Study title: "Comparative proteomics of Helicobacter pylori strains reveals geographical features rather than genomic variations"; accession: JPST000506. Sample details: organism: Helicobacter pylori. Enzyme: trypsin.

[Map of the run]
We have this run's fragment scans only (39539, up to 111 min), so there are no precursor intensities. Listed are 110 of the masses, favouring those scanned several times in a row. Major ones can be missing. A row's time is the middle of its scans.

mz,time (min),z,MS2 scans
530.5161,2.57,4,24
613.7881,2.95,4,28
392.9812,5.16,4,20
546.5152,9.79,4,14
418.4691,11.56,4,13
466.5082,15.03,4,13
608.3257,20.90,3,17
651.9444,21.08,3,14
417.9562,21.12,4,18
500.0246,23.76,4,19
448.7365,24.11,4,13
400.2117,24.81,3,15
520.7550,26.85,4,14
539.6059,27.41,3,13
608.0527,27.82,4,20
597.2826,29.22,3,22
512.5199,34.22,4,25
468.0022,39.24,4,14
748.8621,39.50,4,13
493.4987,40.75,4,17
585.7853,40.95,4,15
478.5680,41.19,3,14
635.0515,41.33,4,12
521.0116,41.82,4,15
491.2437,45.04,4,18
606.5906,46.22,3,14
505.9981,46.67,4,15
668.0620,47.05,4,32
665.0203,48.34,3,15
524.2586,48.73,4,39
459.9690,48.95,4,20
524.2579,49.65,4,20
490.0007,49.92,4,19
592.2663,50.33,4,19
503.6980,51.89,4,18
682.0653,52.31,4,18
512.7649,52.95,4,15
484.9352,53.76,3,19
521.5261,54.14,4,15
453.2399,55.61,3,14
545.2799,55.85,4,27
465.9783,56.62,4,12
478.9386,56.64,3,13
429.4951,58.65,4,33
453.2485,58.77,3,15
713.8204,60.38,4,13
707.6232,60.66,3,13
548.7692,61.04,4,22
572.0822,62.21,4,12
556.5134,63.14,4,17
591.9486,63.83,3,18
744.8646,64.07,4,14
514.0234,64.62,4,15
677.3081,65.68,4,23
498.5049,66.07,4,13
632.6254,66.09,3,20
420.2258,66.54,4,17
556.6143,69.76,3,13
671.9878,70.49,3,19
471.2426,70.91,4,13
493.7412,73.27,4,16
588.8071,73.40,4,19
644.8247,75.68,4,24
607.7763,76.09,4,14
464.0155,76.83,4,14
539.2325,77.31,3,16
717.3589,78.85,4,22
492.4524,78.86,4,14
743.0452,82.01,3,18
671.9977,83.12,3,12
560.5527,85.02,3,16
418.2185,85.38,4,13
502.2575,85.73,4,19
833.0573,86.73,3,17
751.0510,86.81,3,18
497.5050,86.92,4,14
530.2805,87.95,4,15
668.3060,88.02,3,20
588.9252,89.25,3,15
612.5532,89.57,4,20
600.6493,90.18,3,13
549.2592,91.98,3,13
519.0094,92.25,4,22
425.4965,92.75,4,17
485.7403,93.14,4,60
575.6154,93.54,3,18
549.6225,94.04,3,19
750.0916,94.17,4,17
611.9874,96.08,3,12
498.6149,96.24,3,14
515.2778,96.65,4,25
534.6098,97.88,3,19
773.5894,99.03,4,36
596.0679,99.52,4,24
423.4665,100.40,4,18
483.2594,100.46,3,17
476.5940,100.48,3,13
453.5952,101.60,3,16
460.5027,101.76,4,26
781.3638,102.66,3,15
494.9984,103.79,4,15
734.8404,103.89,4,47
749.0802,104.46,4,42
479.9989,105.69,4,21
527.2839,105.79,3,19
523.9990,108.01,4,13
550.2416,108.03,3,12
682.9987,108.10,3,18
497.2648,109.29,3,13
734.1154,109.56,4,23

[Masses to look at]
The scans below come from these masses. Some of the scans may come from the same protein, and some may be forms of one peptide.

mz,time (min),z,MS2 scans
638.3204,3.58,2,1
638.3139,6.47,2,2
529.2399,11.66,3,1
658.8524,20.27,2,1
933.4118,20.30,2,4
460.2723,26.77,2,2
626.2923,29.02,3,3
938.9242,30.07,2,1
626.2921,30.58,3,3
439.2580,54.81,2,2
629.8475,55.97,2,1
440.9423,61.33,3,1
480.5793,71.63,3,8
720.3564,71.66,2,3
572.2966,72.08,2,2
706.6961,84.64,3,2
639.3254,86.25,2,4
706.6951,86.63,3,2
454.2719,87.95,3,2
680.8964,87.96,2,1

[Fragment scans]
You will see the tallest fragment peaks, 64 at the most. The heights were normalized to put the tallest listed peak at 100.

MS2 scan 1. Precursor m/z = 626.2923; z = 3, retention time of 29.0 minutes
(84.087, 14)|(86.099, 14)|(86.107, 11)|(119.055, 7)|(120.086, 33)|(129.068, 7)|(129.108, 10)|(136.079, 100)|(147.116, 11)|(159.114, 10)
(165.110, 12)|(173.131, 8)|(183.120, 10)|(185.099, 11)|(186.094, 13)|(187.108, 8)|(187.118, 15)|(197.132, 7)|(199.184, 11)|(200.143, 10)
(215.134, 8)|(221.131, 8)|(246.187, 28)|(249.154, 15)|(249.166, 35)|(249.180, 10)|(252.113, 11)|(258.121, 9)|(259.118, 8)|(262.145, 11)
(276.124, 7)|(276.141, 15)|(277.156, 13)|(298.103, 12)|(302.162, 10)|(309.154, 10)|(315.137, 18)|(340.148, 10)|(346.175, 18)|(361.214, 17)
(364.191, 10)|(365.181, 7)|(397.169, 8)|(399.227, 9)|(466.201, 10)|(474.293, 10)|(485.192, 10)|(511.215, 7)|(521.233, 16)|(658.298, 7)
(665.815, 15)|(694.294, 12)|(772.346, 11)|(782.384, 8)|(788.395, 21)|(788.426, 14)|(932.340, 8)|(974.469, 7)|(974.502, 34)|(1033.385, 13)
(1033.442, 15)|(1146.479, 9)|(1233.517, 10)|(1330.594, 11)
Fragment assignments: y1 +K (147.116), y2 +D (262.145), y3 +V (361.214), y4 +C[Carbamidomethyl] (521.233), y5 +H (658.298), y6 +N (772.346), y7 +C[Carbamidomethyl] (932.340), y8 +T (1033.442), y9 +I (1146.479), y10 +S (1233.517), y11 +P (1330.594), y11^2 (665.815), y4-18^2 (252.113), b3-18 (302.162), L/I immonium (86.099)
Assignment: ATFQVPSITC[Carbamidomethyl]NHC[Carbamidomethyl]VDK
How sure: firm
Source protein: COP-associated protein (copP, Q48271)

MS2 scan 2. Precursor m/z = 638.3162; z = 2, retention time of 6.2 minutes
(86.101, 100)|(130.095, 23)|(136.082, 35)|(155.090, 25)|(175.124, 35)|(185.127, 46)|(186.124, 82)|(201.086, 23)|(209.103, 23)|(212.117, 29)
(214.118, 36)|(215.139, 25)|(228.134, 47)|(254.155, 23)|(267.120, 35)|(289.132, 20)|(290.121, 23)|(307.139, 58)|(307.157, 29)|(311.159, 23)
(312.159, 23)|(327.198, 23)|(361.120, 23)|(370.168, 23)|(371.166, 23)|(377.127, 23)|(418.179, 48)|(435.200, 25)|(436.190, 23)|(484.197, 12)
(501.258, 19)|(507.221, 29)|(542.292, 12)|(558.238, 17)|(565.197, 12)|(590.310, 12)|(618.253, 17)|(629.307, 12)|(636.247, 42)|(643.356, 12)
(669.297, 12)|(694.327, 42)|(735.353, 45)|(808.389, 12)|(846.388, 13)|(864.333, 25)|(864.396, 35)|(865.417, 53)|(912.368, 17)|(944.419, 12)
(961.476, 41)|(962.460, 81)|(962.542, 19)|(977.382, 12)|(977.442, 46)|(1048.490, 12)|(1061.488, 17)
Fragment assignments: y2 +C[Carbamidomethyl]K (307.139), y3 +E (436.190), y4 +A (507.221), y5 +E (636.247), y6 +V (735.353), y7 +E (864.396), y8 +I (977.442), y9 +A (1048.490), b3 +GGI (228.134), y2-18 (289.132), y2-17 (290.121), y3-18 (418.179), y5-18 (618.253), y7-18 (846.388), parent-18^2 (629.307), int. AEC[Carbamidomethyl] (361.120)
Assignment: GGIAIEVEAEC[Carbamidomethyl]K
How sure: firm
Source protein: a variant or close relative of DUF874 family protein (BB451_02455, A0AB73S9Z9)

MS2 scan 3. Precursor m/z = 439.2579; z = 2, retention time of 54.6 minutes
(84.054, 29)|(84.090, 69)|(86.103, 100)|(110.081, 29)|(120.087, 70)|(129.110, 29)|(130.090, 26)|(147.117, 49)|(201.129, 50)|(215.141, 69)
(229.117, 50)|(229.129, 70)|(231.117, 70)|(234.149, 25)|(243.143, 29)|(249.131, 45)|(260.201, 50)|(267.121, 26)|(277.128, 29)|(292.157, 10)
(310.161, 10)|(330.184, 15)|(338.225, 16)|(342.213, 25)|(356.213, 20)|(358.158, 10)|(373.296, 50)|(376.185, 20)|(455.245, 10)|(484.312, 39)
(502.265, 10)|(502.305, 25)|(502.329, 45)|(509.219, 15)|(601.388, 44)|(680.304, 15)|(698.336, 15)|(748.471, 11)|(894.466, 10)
Fragment assignments: y1 +K (147.117), y2 +L (260.201), y3 +L (373.296), y4 +E (502.329), y5 +V (601.388), y6 +F (748.471), b2 +EF (277.128), b3 +V (376.185), y1-17 (130.090), y4-18 (484.312), y4-17^2 (243.143), a2 (249.131), int. VEL (342.213)
Assignment: EFVELLK
How sure: firm
Source protein: Carbamoyl phosphate synthase small chain (carA, A0ABD7CDD1)

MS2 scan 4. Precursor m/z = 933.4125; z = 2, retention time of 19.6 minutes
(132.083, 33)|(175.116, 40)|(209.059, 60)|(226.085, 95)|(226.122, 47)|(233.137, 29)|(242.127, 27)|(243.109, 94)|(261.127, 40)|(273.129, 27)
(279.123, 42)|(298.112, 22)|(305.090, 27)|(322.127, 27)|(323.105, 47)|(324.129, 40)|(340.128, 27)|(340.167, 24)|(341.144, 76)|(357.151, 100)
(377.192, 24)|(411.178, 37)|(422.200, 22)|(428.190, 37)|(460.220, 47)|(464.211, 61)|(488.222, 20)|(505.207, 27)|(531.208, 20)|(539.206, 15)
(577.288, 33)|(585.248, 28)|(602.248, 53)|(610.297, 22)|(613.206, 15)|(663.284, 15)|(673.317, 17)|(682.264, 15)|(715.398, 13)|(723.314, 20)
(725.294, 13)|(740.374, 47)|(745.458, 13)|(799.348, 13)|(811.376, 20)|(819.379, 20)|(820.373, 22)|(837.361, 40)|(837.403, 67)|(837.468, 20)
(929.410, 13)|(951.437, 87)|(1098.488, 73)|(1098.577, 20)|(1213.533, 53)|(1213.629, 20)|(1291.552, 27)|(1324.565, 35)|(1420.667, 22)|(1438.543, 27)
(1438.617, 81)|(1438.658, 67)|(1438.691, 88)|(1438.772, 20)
Fragment assignments: nothing assigned
Assignment: none found

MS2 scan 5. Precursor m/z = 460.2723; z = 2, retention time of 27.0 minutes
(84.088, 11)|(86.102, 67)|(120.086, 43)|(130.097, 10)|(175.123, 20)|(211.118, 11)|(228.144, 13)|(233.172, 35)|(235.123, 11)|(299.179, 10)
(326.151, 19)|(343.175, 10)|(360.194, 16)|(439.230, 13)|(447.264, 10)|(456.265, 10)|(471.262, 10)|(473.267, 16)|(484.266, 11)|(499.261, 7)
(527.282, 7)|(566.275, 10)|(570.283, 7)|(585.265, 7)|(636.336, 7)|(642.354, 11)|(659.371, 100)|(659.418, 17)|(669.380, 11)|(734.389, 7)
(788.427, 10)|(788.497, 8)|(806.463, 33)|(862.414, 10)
Fragment assignments: y1 +R (175.123), y3 +NA (360.194), y4 +L (473.267), y6 +SV (659.371), y7 +F (806.463), b4 (447.264), y2-18 (228.144), y3-17 (343.175), y4-17 (456.265), y6-17 (642.354), y7-18 (788.427), a2 (233.172)
Assignment: IFSVLNAR
How sure: firm
Source protein: DUF262 domain-containing protein (A0A6F8ESV2)

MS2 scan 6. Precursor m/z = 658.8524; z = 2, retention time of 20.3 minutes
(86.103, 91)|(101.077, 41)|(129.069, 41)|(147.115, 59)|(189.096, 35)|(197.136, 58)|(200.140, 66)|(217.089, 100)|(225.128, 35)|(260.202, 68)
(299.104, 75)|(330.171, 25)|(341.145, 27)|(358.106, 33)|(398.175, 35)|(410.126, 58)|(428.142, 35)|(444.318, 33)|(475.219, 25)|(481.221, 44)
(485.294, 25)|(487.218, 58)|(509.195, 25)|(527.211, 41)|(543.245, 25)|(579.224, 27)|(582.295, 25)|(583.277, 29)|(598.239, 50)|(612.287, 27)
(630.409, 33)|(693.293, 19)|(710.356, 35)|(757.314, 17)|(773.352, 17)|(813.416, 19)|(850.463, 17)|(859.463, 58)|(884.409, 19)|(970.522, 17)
Fragment assignments: y1 +K (147.115), y2 +I (260.202), y4 +AL (444.318), y6 +SV (630.409), y8 +ND (859.463), b2 +TD (217.089), b3 +L (330.171), y9-17 (970.522), y9-18^2 (485.294), b7-17 (757.314), a2 (189.096)
Assignment: TDLQNDSVALIK
How sure: firm
Source protein: GTP-binding protein (HG562_01835, A0AAE7PAE2)

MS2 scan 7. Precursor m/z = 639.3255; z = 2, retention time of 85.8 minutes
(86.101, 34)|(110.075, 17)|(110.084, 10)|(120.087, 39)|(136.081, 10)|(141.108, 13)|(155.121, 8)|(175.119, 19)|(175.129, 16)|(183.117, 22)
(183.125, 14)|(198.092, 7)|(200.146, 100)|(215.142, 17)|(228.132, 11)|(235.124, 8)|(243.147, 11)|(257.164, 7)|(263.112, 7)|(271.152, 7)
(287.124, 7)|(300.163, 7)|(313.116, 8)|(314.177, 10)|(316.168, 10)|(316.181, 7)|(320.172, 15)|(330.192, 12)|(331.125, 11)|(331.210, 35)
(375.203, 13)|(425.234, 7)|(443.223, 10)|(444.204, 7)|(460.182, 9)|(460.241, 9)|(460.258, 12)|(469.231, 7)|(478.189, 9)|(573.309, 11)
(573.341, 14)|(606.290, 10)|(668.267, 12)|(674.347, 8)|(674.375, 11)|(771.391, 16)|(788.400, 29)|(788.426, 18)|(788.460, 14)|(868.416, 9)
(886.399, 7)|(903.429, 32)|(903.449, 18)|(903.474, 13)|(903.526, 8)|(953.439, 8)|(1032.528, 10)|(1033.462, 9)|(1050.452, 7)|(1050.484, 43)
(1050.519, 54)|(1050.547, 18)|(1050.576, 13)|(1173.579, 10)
Fragment assignments: y1 +R (175.119), y3 +GV (331.210), y4 +E (460.258), y5 +I (573.341), y6 +T (674.375), y7 +N (788.426), y8 +D (903.449), y9 +F (1050.519), b2 +NL (228.132), b3 +F (375.203), y2-17 (257.164), y3-17 (314.177), y4-17 (443.223), y7-17 (771.391), y9-18 (1032.528), y10-18^2 (573.309), a2 (200.146), int. DNT-18 (313.116), int. DNT (331.125), int. DNTI (444.204), int. FDNT (478.189)
Assignment: NLFDNTIEGVR
How sure: firm
Source protein: Carbamoyl phosphate synthase small chain (carA, A0ABD7CDD1)

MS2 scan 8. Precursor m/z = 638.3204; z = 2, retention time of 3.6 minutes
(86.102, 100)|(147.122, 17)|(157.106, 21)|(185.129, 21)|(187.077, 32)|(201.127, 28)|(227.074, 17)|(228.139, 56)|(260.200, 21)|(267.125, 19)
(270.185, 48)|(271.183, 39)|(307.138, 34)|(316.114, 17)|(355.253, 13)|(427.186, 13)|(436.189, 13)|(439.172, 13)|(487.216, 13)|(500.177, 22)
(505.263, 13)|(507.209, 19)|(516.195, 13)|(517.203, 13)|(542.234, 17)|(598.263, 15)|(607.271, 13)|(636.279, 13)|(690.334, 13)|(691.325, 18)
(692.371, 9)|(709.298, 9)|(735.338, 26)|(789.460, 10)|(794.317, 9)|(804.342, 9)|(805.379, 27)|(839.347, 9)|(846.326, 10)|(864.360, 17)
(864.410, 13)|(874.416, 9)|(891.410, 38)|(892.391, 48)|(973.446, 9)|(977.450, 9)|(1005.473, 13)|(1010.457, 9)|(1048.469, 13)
The same precursor as scan 2, but 3 min earlier. Shared peaks include that scan's b3, y2, y3, y4, y6, y8 and y9.
Fragment assignments: y2 +C[Carbamidomethyl]K (307.138), y3 +E (436.189), y4 +A (507.209), y5 +E (636.279), y6 +V (735.338), y7 +E (864.360), y8 +I (977.450), y9 +A (1048.469), b3 +GGI (228.139), y7-18 (846.326)
Assignment: GGIAIEVEAEC[Carbamidomethyl]K
How sure: firm
Source protein: a variant or close relative of DUF874 family protein (BB451_02455, A0AB73S9Z9)

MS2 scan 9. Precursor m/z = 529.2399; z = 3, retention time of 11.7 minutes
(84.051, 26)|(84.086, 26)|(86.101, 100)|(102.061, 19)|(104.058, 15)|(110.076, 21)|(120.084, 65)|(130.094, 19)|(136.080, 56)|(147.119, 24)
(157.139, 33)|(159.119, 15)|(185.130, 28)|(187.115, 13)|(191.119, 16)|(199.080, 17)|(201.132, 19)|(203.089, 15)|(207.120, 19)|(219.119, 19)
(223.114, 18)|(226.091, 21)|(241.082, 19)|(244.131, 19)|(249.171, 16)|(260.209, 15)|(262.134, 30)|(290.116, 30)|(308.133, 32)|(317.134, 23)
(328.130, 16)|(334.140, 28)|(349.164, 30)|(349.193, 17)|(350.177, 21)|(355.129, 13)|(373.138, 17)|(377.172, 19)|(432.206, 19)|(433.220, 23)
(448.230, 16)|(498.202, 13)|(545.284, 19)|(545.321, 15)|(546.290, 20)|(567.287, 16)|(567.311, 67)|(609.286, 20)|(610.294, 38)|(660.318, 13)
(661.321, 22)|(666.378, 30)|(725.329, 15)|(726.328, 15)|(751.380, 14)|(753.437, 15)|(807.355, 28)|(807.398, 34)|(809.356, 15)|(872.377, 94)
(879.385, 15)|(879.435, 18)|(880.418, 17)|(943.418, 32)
Fragment assignments: y1 +K (147.119), y2 +I (260.209), y5 +GSY (567.311), y6 +V (666.378), y7 +S (753.437), b2 +MA (203.089), b3 +N (317.134), y1-17 (130.094), y8-17^2 (433.220), a1 (104.058), Y immonium (136.080)
Assignment: MANEEEESVGSYIK
How sure: good
Source protein: CopG family transcriptional regulator (F7209_01495, A0ABD6HH30)

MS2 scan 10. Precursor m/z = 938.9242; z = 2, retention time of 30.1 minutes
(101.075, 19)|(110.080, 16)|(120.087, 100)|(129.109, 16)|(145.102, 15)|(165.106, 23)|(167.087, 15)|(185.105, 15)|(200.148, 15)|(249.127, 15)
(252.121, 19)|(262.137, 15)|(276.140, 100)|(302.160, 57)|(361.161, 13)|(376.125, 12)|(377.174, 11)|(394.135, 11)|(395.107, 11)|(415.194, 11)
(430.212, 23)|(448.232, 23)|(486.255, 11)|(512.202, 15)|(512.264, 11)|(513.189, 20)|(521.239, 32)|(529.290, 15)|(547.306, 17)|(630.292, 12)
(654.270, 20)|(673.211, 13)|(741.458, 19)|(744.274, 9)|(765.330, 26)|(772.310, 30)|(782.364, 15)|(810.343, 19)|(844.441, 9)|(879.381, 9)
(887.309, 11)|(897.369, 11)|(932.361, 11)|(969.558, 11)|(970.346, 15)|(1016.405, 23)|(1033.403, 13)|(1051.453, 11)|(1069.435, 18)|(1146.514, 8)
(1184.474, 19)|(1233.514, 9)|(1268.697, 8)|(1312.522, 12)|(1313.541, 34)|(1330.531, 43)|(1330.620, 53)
Same neutral mass as scan 1, in a different charge state. Recurring here: scan 1's y2, y4, y7, y10 and y11.
Fragment assignments: y2 +DK (262.137), y4 +C[Carbamidomethyl]V (521.239), y6 +NH (772.310), y7 +C[Carbamidomethyl] (932.361), y8 +T (1033.403), y9 +I (1146.514), y10 +S (1233.514), y11 +P (1330.620), b4 (448.232), b5 +V (547.306), b8 +PSI (844.441), y8-17 (1016.405), y11-18 (1312.522), y11-17 (1313.541), b3-18 (302.160), b4-18 (430.212), b5-18 (529.290), a2 (145.102), int. TC[Carbamidomethyl]N (376.125), int. TFQ (377.174), int. TC[Carbamidomethyl]NH (513.189)
Assignment: ATFQVPSITC[Carbamidomethyl]NHC[Carbamidomethyl]VDK
How sure: firm
Source protein: COP-associated protein (copP, Q48271)

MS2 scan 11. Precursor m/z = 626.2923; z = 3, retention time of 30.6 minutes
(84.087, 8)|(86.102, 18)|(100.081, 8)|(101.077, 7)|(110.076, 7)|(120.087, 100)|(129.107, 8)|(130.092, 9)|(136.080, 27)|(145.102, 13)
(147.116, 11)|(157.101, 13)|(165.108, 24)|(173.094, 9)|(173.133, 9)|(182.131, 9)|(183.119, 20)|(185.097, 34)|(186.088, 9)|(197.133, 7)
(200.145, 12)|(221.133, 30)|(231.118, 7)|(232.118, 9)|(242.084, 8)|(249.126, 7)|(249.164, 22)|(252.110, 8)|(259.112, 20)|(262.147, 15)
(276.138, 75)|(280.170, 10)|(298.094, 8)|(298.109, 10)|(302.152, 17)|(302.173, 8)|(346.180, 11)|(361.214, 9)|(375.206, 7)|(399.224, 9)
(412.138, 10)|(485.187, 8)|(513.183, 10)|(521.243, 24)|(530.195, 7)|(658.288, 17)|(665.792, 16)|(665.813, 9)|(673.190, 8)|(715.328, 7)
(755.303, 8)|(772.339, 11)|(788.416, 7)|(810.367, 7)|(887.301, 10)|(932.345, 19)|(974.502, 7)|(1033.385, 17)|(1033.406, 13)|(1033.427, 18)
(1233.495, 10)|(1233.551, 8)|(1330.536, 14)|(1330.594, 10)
The same precursor as scan 1, but 2 min later. Shared peaks include that scan's y2, y3, y4, y5, y6, y7, y8 and y11.
Fragment assignments: y1 +K (147.116), y2 +D (262.147), y3 +V (361.214), y4 +C[Carbamidomethyl] (521.243), y5 +H (658.288), y6 +N (772.339), y7 +C[Carbamidomethyl] (932.345), y8 +T (1033.427), y10 +SI (1233.551), y11 +P (1330.594), y11^2 (665.792), y12^2 +V (715.328), b2 +AT (173.094), y1-17 (130.092), y4-18^2 (252.110), y6-17 (755.303), b3-18 (302.152), a2 (145.102), int. SIT (302.173), int. FQV (375.206), int. PSIT (399.224), int. C[Carbamidomethyl]NH (412.138), int. TC[Carbamidomethyl]NH (513.183)
Assignment: ATFQVPSITC[Carbamidomethyl]NHC[Carbamidomethyl]VDK
How sure: firm
Source protein: COP-associated protein (copP, Q48271)

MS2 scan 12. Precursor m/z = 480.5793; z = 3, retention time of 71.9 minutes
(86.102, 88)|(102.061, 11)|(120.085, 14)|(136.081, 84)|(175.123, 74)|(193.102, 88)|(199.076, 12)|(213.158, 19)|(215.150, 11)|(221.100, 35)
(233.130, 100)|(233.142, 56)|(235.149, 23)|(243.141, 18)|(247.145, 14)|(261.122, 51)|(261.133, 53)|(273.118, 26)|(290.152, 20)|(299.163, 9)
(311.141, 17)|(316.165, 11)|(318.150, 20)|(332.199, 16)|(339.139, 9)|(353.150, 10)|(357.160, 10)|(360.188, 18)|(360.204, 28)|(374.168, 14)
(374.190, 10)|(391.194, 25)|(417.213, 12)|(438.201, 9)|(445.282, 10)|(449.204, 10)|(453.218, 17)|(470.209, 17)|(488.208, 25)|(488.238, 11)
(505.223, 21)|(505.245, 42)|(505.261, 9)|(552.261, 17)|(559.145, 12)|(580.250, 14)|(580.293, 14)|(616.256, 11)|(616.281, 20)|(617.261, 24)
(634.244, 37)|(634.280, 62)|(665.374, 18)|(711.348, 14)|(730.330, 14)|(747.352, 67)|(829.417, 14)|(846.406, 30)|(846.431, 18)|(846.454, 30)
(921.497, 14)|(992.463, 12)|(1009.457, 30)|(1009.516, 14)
Fragment assignments: y1 +R (175.123), y2 +D (290.152), y3 +T (391.194), y4 +N (505.245), y5 +E (634.280), y6 +I (747.352), y6^2 (374.190), y7 +V (846.431), y8 +Y (1009.516), y8^2 (505.261), b2 +GY (221.100), y2-17 (273.118), y3-17 (374.168), y4-17 (488.208), y5-18 (616.256), y5-17 (617.261), y6-17 (730.330), y7-17 (829.417), y8-17 (992.463), b3-18 (316.165), a2 (193.102)
Assignment: GYIPYVIENTDR
How sure: firm
Source protein: ATP-dependent Clp protease proteolytic subunit (clpP, P56156)

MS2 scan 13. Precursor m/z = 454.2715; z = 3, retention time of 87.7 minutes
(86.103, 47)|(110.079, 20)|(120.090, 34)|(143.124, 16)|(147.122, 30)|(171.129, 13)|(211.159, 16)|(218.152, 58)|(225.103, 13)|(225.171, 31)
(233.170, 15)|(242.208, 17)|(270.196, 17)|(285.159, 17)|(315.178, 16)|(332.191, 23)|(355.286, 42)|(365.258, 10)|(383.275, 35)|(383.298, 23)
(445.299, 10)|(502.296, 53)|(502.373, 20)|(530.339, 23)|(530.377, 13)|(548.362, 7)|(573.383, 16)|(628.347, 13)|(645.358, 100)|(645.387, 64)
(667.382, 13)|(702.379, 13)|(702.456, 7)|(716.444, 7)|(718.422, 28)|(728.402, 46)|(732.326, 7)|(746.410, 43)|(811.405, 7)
Fragment assignments: y2 +AK (218.152), y3 +N (332.191), y5 +GL (502.296), y7 +TI (716.444), b2 +RL (270.196), b3 +I (383.275), b4 +F (530.339), b5 +D (645.358), b6 +T (746.410), y3-17 (315.178), b3-18 (365.258), b5-17 (628.347), b6-18 (728.402), a3 (355.286), a6 (718.422), int. GLN (285.159)
Assignment: RLIFDTIGLNAK
How sure: firm
Source protein: DUF262 domain-containing protein (A0A6F8ESV2)

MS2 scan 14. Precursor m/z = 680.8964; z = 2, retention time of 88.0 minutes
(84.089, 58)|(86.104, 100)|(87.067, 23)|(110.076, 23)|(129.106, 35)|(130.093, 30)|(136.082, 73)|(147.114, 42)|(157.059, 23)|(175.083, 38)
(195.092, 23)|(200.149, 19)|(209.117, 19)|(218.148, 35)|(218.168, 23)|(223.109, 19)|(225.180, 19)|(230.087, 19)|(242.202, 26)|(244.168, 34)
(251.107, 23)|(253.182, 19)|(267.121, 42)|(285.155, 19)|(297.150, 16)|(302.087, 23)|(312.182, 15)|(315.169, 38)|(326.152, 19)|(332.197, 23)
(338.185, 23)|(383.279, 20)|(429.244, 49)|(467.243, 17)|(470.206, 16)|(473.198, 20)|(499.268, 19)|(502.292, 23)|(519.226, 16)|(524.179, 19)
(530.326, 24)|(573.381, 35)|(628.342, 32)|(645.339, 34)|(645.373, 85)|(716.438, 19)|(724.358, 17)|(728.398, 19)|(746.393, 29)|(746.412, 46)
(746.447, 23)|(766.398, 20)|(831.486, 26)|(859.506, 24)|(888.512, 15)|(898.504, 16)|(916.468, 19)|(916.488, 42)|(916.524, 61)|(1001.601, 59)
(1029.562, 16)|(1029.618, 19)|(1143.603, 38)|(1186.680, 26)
The same neutral mass as scan 13, in a different charge state and at about the same time. Recurring here: that scan's b3, b4, b5, b6, y2, y3, y5 and y7.
Fragment assignments: y1 +K (147.114), y2 +A (218.148), y3 +N (332.197), y5 +GL (502.292), y7 +TI (716.438), y8 +D (831.486), b3 +RLI (383.279), b4 +F (530.326), b5 +D (645.373), b6 +T (746.412), b7 +I (859.506), b8 +G (916.524), b9 +L (1029.618), y1-18 (129.106), y3-17 (315.169), y11-18 (1186.680), b5-17 (628.342), b6-18 (728.398), b8-18 (898.504), a2 (242.202), int. GLN (285.155)
Assignment: RLIFDTIGLNAK
How sure: firm
Source protein: DUF262 domain-containing protein (A0A6F8ESV2)

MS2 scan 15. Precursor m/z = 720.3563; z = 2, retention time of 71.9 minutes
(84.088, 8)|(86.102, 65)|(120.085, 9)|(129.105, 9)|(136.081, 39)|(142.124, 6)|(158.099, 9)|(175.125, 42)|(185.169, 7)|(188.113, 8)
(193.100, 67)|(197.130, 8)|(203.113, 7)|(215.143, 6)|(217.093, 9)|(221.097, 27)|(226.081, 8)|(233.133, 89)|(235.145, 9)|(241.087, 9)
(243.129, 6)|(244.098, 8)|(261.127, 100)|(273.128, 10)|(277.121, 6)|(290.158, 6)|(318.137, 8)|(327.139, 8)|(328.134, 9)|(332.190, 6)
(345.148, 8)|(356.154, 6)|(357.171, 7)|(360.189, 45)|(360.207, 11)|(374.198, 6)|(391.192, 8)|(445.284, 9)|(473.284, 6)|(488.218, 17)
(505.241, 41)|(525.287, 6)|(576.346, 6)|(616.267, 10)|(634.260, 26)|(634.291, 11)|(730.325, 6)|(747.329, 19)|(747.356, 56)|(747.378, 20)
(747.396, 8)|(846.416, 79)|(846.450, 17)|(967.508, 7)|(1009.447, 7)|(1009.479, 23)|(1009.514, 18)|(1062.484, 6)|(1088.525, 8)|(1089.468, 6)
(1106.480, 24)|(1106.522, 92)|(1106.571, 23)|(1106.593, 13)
Same neutral mass as scan 12, in a different charge state and at about the same time. Shared peaks include scan 12's y1, y2, y3, y4, y5, y6, y6^2 and y7.
Fragment assignments: y1 +R (175.125), y2 +D (290.158), y3 +T (391.192), y4 +N (505.241), y5 +E (634.291), y6 +I (747.356), y6^2 (374.198), y7 +V (846.416), y8 +Y (1009.479), y9 +P (1106.571), b2 +GY (221.097), y1-17 (158.099), y2-17 (273.128), y4-17 (488.218), y5-18 (616.267), y6-17 (730.325), y9-18 (1088.525), a2 (193.100), int. ENT-18 (327.139), int. ENT (345.148), int. IPYV (473.284)
Assignment: GYIPYVIENTDR
How sure: firm
Source protein: ATP-dependent Clp protease proteolytic subunit (clpP, P56156)

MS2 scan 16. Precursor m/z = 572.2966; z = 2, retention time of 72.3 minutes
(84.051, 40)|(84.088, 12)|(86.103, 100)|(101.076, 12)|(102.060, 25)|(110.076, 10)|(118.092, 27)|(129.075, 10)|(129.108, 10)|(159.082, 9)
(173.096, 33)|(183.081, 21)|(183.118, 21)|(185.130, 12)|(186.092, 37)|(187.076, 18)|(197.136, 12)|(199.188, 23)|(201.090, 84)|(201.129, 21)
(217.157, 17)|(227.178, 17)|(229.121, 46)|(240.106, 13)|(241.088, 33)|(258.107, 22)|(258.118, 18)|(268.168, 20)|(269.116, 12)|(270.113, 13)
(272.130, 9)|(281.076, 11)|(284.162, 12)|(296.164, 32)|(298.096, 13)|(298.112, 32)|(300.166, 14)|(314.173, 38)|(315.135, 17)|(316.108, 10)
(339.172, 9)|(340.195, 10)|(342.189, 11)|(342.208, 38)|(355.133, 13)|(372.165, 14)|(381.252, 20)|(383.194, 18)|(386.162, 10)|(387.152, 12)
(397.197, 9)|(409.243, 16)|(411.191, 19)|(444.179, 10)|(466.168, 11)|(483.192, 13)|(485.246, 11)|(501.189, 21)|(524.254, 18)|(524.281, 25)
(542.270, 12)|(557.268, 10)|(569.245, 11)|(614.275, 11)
Fragment assignments: y2 +VV (217.157), b2 +EA (201.090), b3 +L (314.173), b5 +LD (542.270), b2-18 (183.081), b3-18 (296.164), b4-18 (409.243), b5-18 (524.281), a2 (173.096), int. GQE (315.135), int. LLD (342.208), int. AGQE (386.162)
Assignment: EALLDAGQEVV
How sure: good
Source protein: COP-associated protein (copP, Q48271)

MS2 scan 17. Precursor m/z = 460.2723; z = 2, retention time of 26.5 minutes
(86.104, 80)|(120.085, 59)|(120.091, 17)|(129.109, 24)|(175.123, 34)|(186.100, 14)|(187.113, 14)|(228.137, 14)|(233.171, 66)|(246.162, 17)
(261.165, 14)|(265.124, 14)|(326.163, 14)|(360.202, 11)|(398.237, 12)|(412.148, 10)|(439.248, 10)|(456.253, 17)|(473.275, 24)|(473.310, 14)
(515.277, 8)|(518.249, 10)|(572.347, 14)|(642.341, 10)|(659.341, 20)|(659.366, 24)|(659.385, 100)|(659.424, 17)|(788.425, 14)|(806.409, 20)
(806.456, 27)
Same precursor as scan 5. The peaks in common include scan 5's y1, y3, y4, y6 and y7.
Fragment assignments: y1 +R (175.123), y2 +A (246.162), y3 +N (360.202), y4 +L (473.275), y5 +V (572.347), y6 +S (659.385), y7 +F (806.456), b2 +IF (261.165), y4-17 (456.253), y6-17 (642.341), y7-18 (788.425), a2 (233.171), int. SV (187.113), int. LN (228.137), int. VLNA (398.237), F immonium (120.085)
Assignment: IFSVLNAR
How sure: firm
Source protein: DUF262 domain-containing protein (A0A6F8ESV2)

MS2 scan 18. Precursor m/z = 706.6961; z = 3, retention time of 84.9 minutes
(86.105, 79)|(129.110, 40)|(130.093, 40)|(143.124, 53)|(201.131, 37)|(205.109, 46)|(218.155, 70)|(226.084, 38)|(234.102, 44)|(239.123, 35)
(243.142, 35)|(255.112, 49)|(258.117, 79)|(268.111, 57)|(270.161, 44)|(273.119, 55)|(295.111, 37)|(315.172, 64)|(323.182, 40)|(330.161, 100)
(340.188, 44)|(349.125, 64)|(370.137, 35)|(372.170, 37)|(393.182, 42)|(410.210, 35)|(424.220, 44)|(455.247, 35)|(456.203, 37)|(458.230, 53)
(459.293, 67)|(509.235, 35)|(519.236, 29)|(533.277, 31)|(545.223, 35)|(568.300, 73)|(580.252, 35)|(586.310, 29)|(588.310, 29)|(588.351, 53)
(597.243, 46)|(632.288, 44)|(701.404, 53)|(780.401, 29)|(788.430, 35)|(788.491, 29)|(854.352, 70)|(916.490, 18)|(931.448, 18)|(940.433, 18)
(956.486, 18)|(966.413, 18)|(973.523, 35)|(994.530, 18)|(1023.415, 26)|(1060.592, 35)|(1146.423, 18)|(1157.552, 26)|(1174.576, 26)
Fragment assignments: y2 +AK (218.155), y4 +QI (459.293), y5 +E (588.351), y6 +L (701.404), y7 +S (788.430), y8 +Q (916.490), y9 +G (973.523), y10 +S (1060.592), y11 +N (1174.576), b5 (519.236), b6 +I (632.288), y2-17 (201.131), y9-17 (956.486), y11-17 (1157.552), b6-64 (568.300), b10-64 (994.530), int. SGQ (273.119), int. SLE (330.161)
Assignment: GLM[Oxidation]NSILAQNSGQSLEQIAK
How sure: firm
Source protein: ATP-dependent Clp protease proteolytic subunit (clpP, P56156)

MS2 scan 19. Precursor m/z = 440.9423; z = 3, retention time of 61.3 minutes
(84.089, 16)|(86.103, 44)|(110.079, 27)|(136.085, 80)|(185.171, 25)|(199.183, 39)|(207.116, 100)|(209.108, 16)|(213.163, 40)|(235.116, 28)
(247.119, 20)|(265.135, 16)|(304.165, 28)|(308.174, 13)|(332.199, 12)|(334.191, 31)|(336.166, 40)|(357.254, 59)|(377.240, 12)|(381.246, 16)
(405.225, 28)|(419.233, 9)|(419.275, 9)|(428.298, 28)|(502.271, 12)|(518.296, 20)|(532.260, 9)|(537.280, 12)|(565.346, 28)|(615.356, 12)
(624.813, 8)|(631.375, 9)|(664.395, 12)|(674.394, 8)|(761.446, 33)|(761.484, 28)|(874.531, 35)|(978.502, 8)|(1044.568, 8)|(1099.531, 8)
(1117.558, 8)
Fragment assignments: y3 +PLK (357.254), y4 +A (428.298), y5 +H (565.346), y6 +V (664.395), y7 +P (761.484), y7^2 (381.246), y8 +L (874.531), b2 +AY (235.116), b3 +V (334.191), a2 (207.116), int. VHA (308.174), int. PVHA (405.225)
Assignment: AYVLLPVHAPLK
How sure: firm
Source protein: a variant or close relative of Outer membrane beta-barrel protein HofB (hofB, A0A496H8L6)

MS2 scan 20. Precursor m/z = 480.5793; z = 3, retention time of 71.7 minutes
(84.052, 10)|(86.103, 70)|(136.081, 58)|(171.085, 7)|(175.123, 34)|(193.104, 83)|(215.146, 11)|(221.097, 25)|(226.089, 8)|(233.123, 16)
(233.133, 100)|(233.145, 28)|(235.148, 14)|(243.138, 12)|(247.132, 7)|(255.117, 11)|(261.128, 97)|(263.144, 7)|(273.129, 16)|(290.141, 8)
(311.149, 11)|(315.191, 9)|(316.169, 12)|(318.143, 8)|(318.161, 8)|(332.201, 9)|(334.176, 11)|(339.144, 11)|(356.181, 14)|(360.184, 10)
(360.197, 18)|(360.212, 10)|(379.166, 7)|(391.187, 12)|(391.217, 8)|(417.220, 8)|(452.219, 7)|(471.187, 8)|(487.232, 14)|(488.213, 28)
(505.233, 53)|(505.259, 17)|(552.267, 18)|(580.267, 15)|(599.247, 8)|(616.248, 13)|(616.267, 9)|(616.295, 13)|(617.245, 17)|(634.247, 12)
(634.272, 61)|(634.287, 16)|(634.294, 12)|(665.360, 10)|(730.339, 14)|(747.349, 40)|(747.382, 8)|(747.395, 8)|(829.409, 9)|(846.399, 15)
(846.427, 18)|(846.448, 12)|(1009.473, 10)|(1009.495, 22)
Same precursor as scan 12 and at about the same time. The peaks in common include that scan's y1, y3, y4, y5, y6, y7, y8 and y8^2.
Fragment assignments: y1 +R (175.123), y2 +D (290.141), y3 +T (391.187), y4 +N (505.233), y5 +E (634.272), y6 +I (747.349), y7 +V (846.427), y8 +Y (1009.495), y8^2 (505.259), b2 +GY (221.097), b3 +I (334.176), y2-17 (273.129), y4-18 (487.232), y4-17 (488.213), y5-18 (616.267), y5-17 (617.245), y6-17 (730.339), y7-17 (829.409), b3-18 (316.169), a2 (193.104), int. PYV (360.184)
Assignment: GYIPYVIENTDR
How sure: firm
Source protein: ATP-dependent Clp protease proteolytic subunit (clpP, P56156)

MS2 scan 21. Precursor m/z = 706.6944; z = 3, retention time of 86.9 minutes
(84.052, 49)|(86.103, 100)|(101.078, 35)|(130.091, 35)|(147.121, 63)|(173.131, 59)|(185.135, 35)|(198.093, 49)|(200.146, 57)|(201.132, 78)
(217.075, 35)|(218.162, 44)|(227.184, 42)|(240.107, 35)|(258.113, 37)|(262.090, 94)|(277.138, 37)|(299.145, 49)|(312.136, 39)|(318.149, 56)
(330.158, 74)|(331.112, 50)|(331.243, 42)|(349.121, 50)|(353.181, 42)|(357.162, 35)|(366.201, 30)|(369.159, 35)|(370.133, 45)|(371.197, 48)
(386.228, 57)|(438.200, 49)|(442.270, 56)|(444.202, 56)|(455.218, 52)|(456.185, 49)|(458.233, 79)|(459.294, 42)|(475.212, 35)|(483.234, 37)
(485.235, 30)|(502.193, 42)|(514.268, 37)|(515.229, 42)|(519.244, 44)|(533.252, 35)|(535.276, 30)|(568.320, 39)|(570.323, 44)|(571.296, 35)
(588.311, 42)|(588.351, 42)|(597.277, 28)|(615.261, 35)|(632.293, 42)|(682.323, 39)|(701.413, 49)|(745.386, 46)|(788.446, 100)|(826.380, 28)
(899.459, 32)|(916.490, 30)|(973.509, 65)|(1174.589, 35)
Same precursor as scan 18, but 2 min later. Shared peaks include that scan's b6, y4, y5, y6, y7, y8, y9 and y11.
Fragment assignments: y3 +IAK (331.243), y4 +Q (459.294), y5 +E (588.351), y6 +L (701.413), y7 +S (788.446), y8 +Q (916.490), y9 +G (973.509), y11 +NS (1174.589), b3 +GLM[Oxidation] (318.149), b6 +NSI (632.293), b7 +L (745.386), y1-17 (130.091), y4-17 (442.270), y5-18 (570.323), y5-17 (571.296), y7-17^2 (386.228), y8-17 (899.459), b5-64 (455.218), b5-17 (502.193), b6-17 (615.261), int. SLE (330.158), int. M[Oxidation]NS (349.121), int. LEQ-18 (353.181), int. LEQ (371.197)
Assignment: GLM[Oxidation]NSILAQNSGQSLEQIAK
How sure: firm
Source protein: ATP-dependent Clp protease proteolytic subunit (clpP, P56156)

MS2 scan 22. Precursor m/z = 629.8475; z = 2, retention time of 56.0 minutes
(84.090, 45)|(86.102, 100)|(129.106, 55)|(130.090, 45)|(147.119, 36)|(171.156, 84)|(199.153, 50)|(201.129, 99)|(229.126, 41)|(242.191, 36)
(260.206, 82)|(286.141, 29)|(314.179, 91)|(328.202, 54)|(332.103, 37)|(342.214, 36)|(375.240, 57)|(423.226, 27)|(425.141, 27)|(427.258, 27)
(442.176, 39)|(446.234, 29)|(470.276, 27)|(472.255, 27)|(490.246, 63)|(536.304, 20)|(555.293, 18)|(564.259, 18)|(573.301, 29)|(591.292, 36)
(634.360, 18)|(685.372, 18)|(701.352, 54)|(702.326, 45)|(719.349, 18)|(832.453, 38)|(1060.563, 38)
Fragment assignments: y1 +K (147.119), y2 +L (260.206), y3 +D (375.240), y4 +N[Deamidated] (490.246), y5 +T (591.292), y6 +Q (719.349), y7 +L (832.453), y9 +DL (1060.563), b2 +VV (199.153), b3 +D (314.179), b4 +L (427.258), y1-18 (129.106), y1-17 (130.090), y2-18 (242.191), y4-18 (472.255), y5-18 (573.301), y6-18 (701.352), y6-17 (702.326), a2 (171.156)
Assignment: VVDLLQTN[Deamidated]DLK
How sure: good
Source protein: Biopolymer transporter ExbD (F7218_03230, A0A0K9MPI7)

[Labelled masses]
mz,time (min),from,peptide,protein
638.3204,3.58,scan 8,GGIAIEVEAEC[Carbamidomethyl]K,a variant or close relative of DUF874 family protein (A0AB73S9Z9)
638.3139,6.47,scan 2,GGIAIEVEAEC[Carbamidomethyl]K,a variant or close relative of DUF874 family protein (A0AB73S9Z9)
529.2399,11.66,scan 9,MANEEEESVGSYIK,CopG family transcriptional regulator (A0ABD6HH30)
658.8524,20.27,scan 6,TDLQNDSVALIK,GTP-binding protein (A0AAE7PAE2)
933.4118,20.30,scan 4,unassigned,-
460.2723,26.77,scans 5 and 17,IFSVLNAR,DUF262 domain-containing protein (A0A6F8ESV2)
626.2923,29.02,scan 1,ATFQVPSITC[Carbamidomethyl]NHC[Carbamidomethyl]VDK,copP
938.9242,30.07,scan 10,ATFQVPSITC[Carbamidomethyl]NHC[Carbamidomethyl]VDK,copP
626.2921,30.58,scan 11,ATFQVPSITC[Carbamidomethyl]NHC[Carbamidomethyl]VDK,copP
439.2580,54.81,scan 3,EFVELLK,carA
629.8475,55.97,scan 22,VVDLLQTN[Deamidated]DLK,Biopolymer transporter ExbD (A0A0K9MPI7)
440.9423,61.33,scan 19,AYVLLPVHAPLK,a variant or close relative of hofB
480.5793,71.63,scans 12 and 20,GYIPYVIENTDR,clpP
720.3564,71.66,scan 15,GYIPYVIENTDR,clpP
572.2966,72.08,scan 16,EALLDAGQEVV,copP
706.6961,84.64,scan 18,GLM[Oxidation]NSILAQNSGQSLEQIAK,clpP
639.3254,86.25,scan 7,NLFDNTIEGVR,carA
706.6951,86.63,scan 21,GLM[Oxidation]NSILAQNSGQSLEQIAK,clpP
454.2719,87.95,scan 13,RLIFDTIGLNAK,DUF262 domain-containing protein (A0A6F8ESV2)
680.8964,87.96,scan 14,RLIFDTIGLNAK,DUF262 domain-containing protein (A0A6F8ESV2)

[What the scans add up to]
- Scans 1, 10, 11 and 16: 2 peptides of COP-associated protein (copP, Q48271). These scans cover residues 3-18 and 56-66 of its 66 residues.
- Scans 3 and 7: 2 peptides of Carbamoyl phosphate synthase small chain (carA, A0ABD7CDD1). These scans cover residues 329-339 and 367-373 of its 375 residues.
- Scans 5, 13, 14 and 17: 2 peptides of DUF262 domain-containing protein (A0A6F8ESV2). These scans cover residues 132-143 and 222-229 of its 598 residues.
- Scans 12, 15, 18, 20 and 21: 2 peptides of ATP-dependent Clp protease proteolytic subunit (clpP, P56156). These scans cover residues 3-14 and 149-168 of its 196 residues.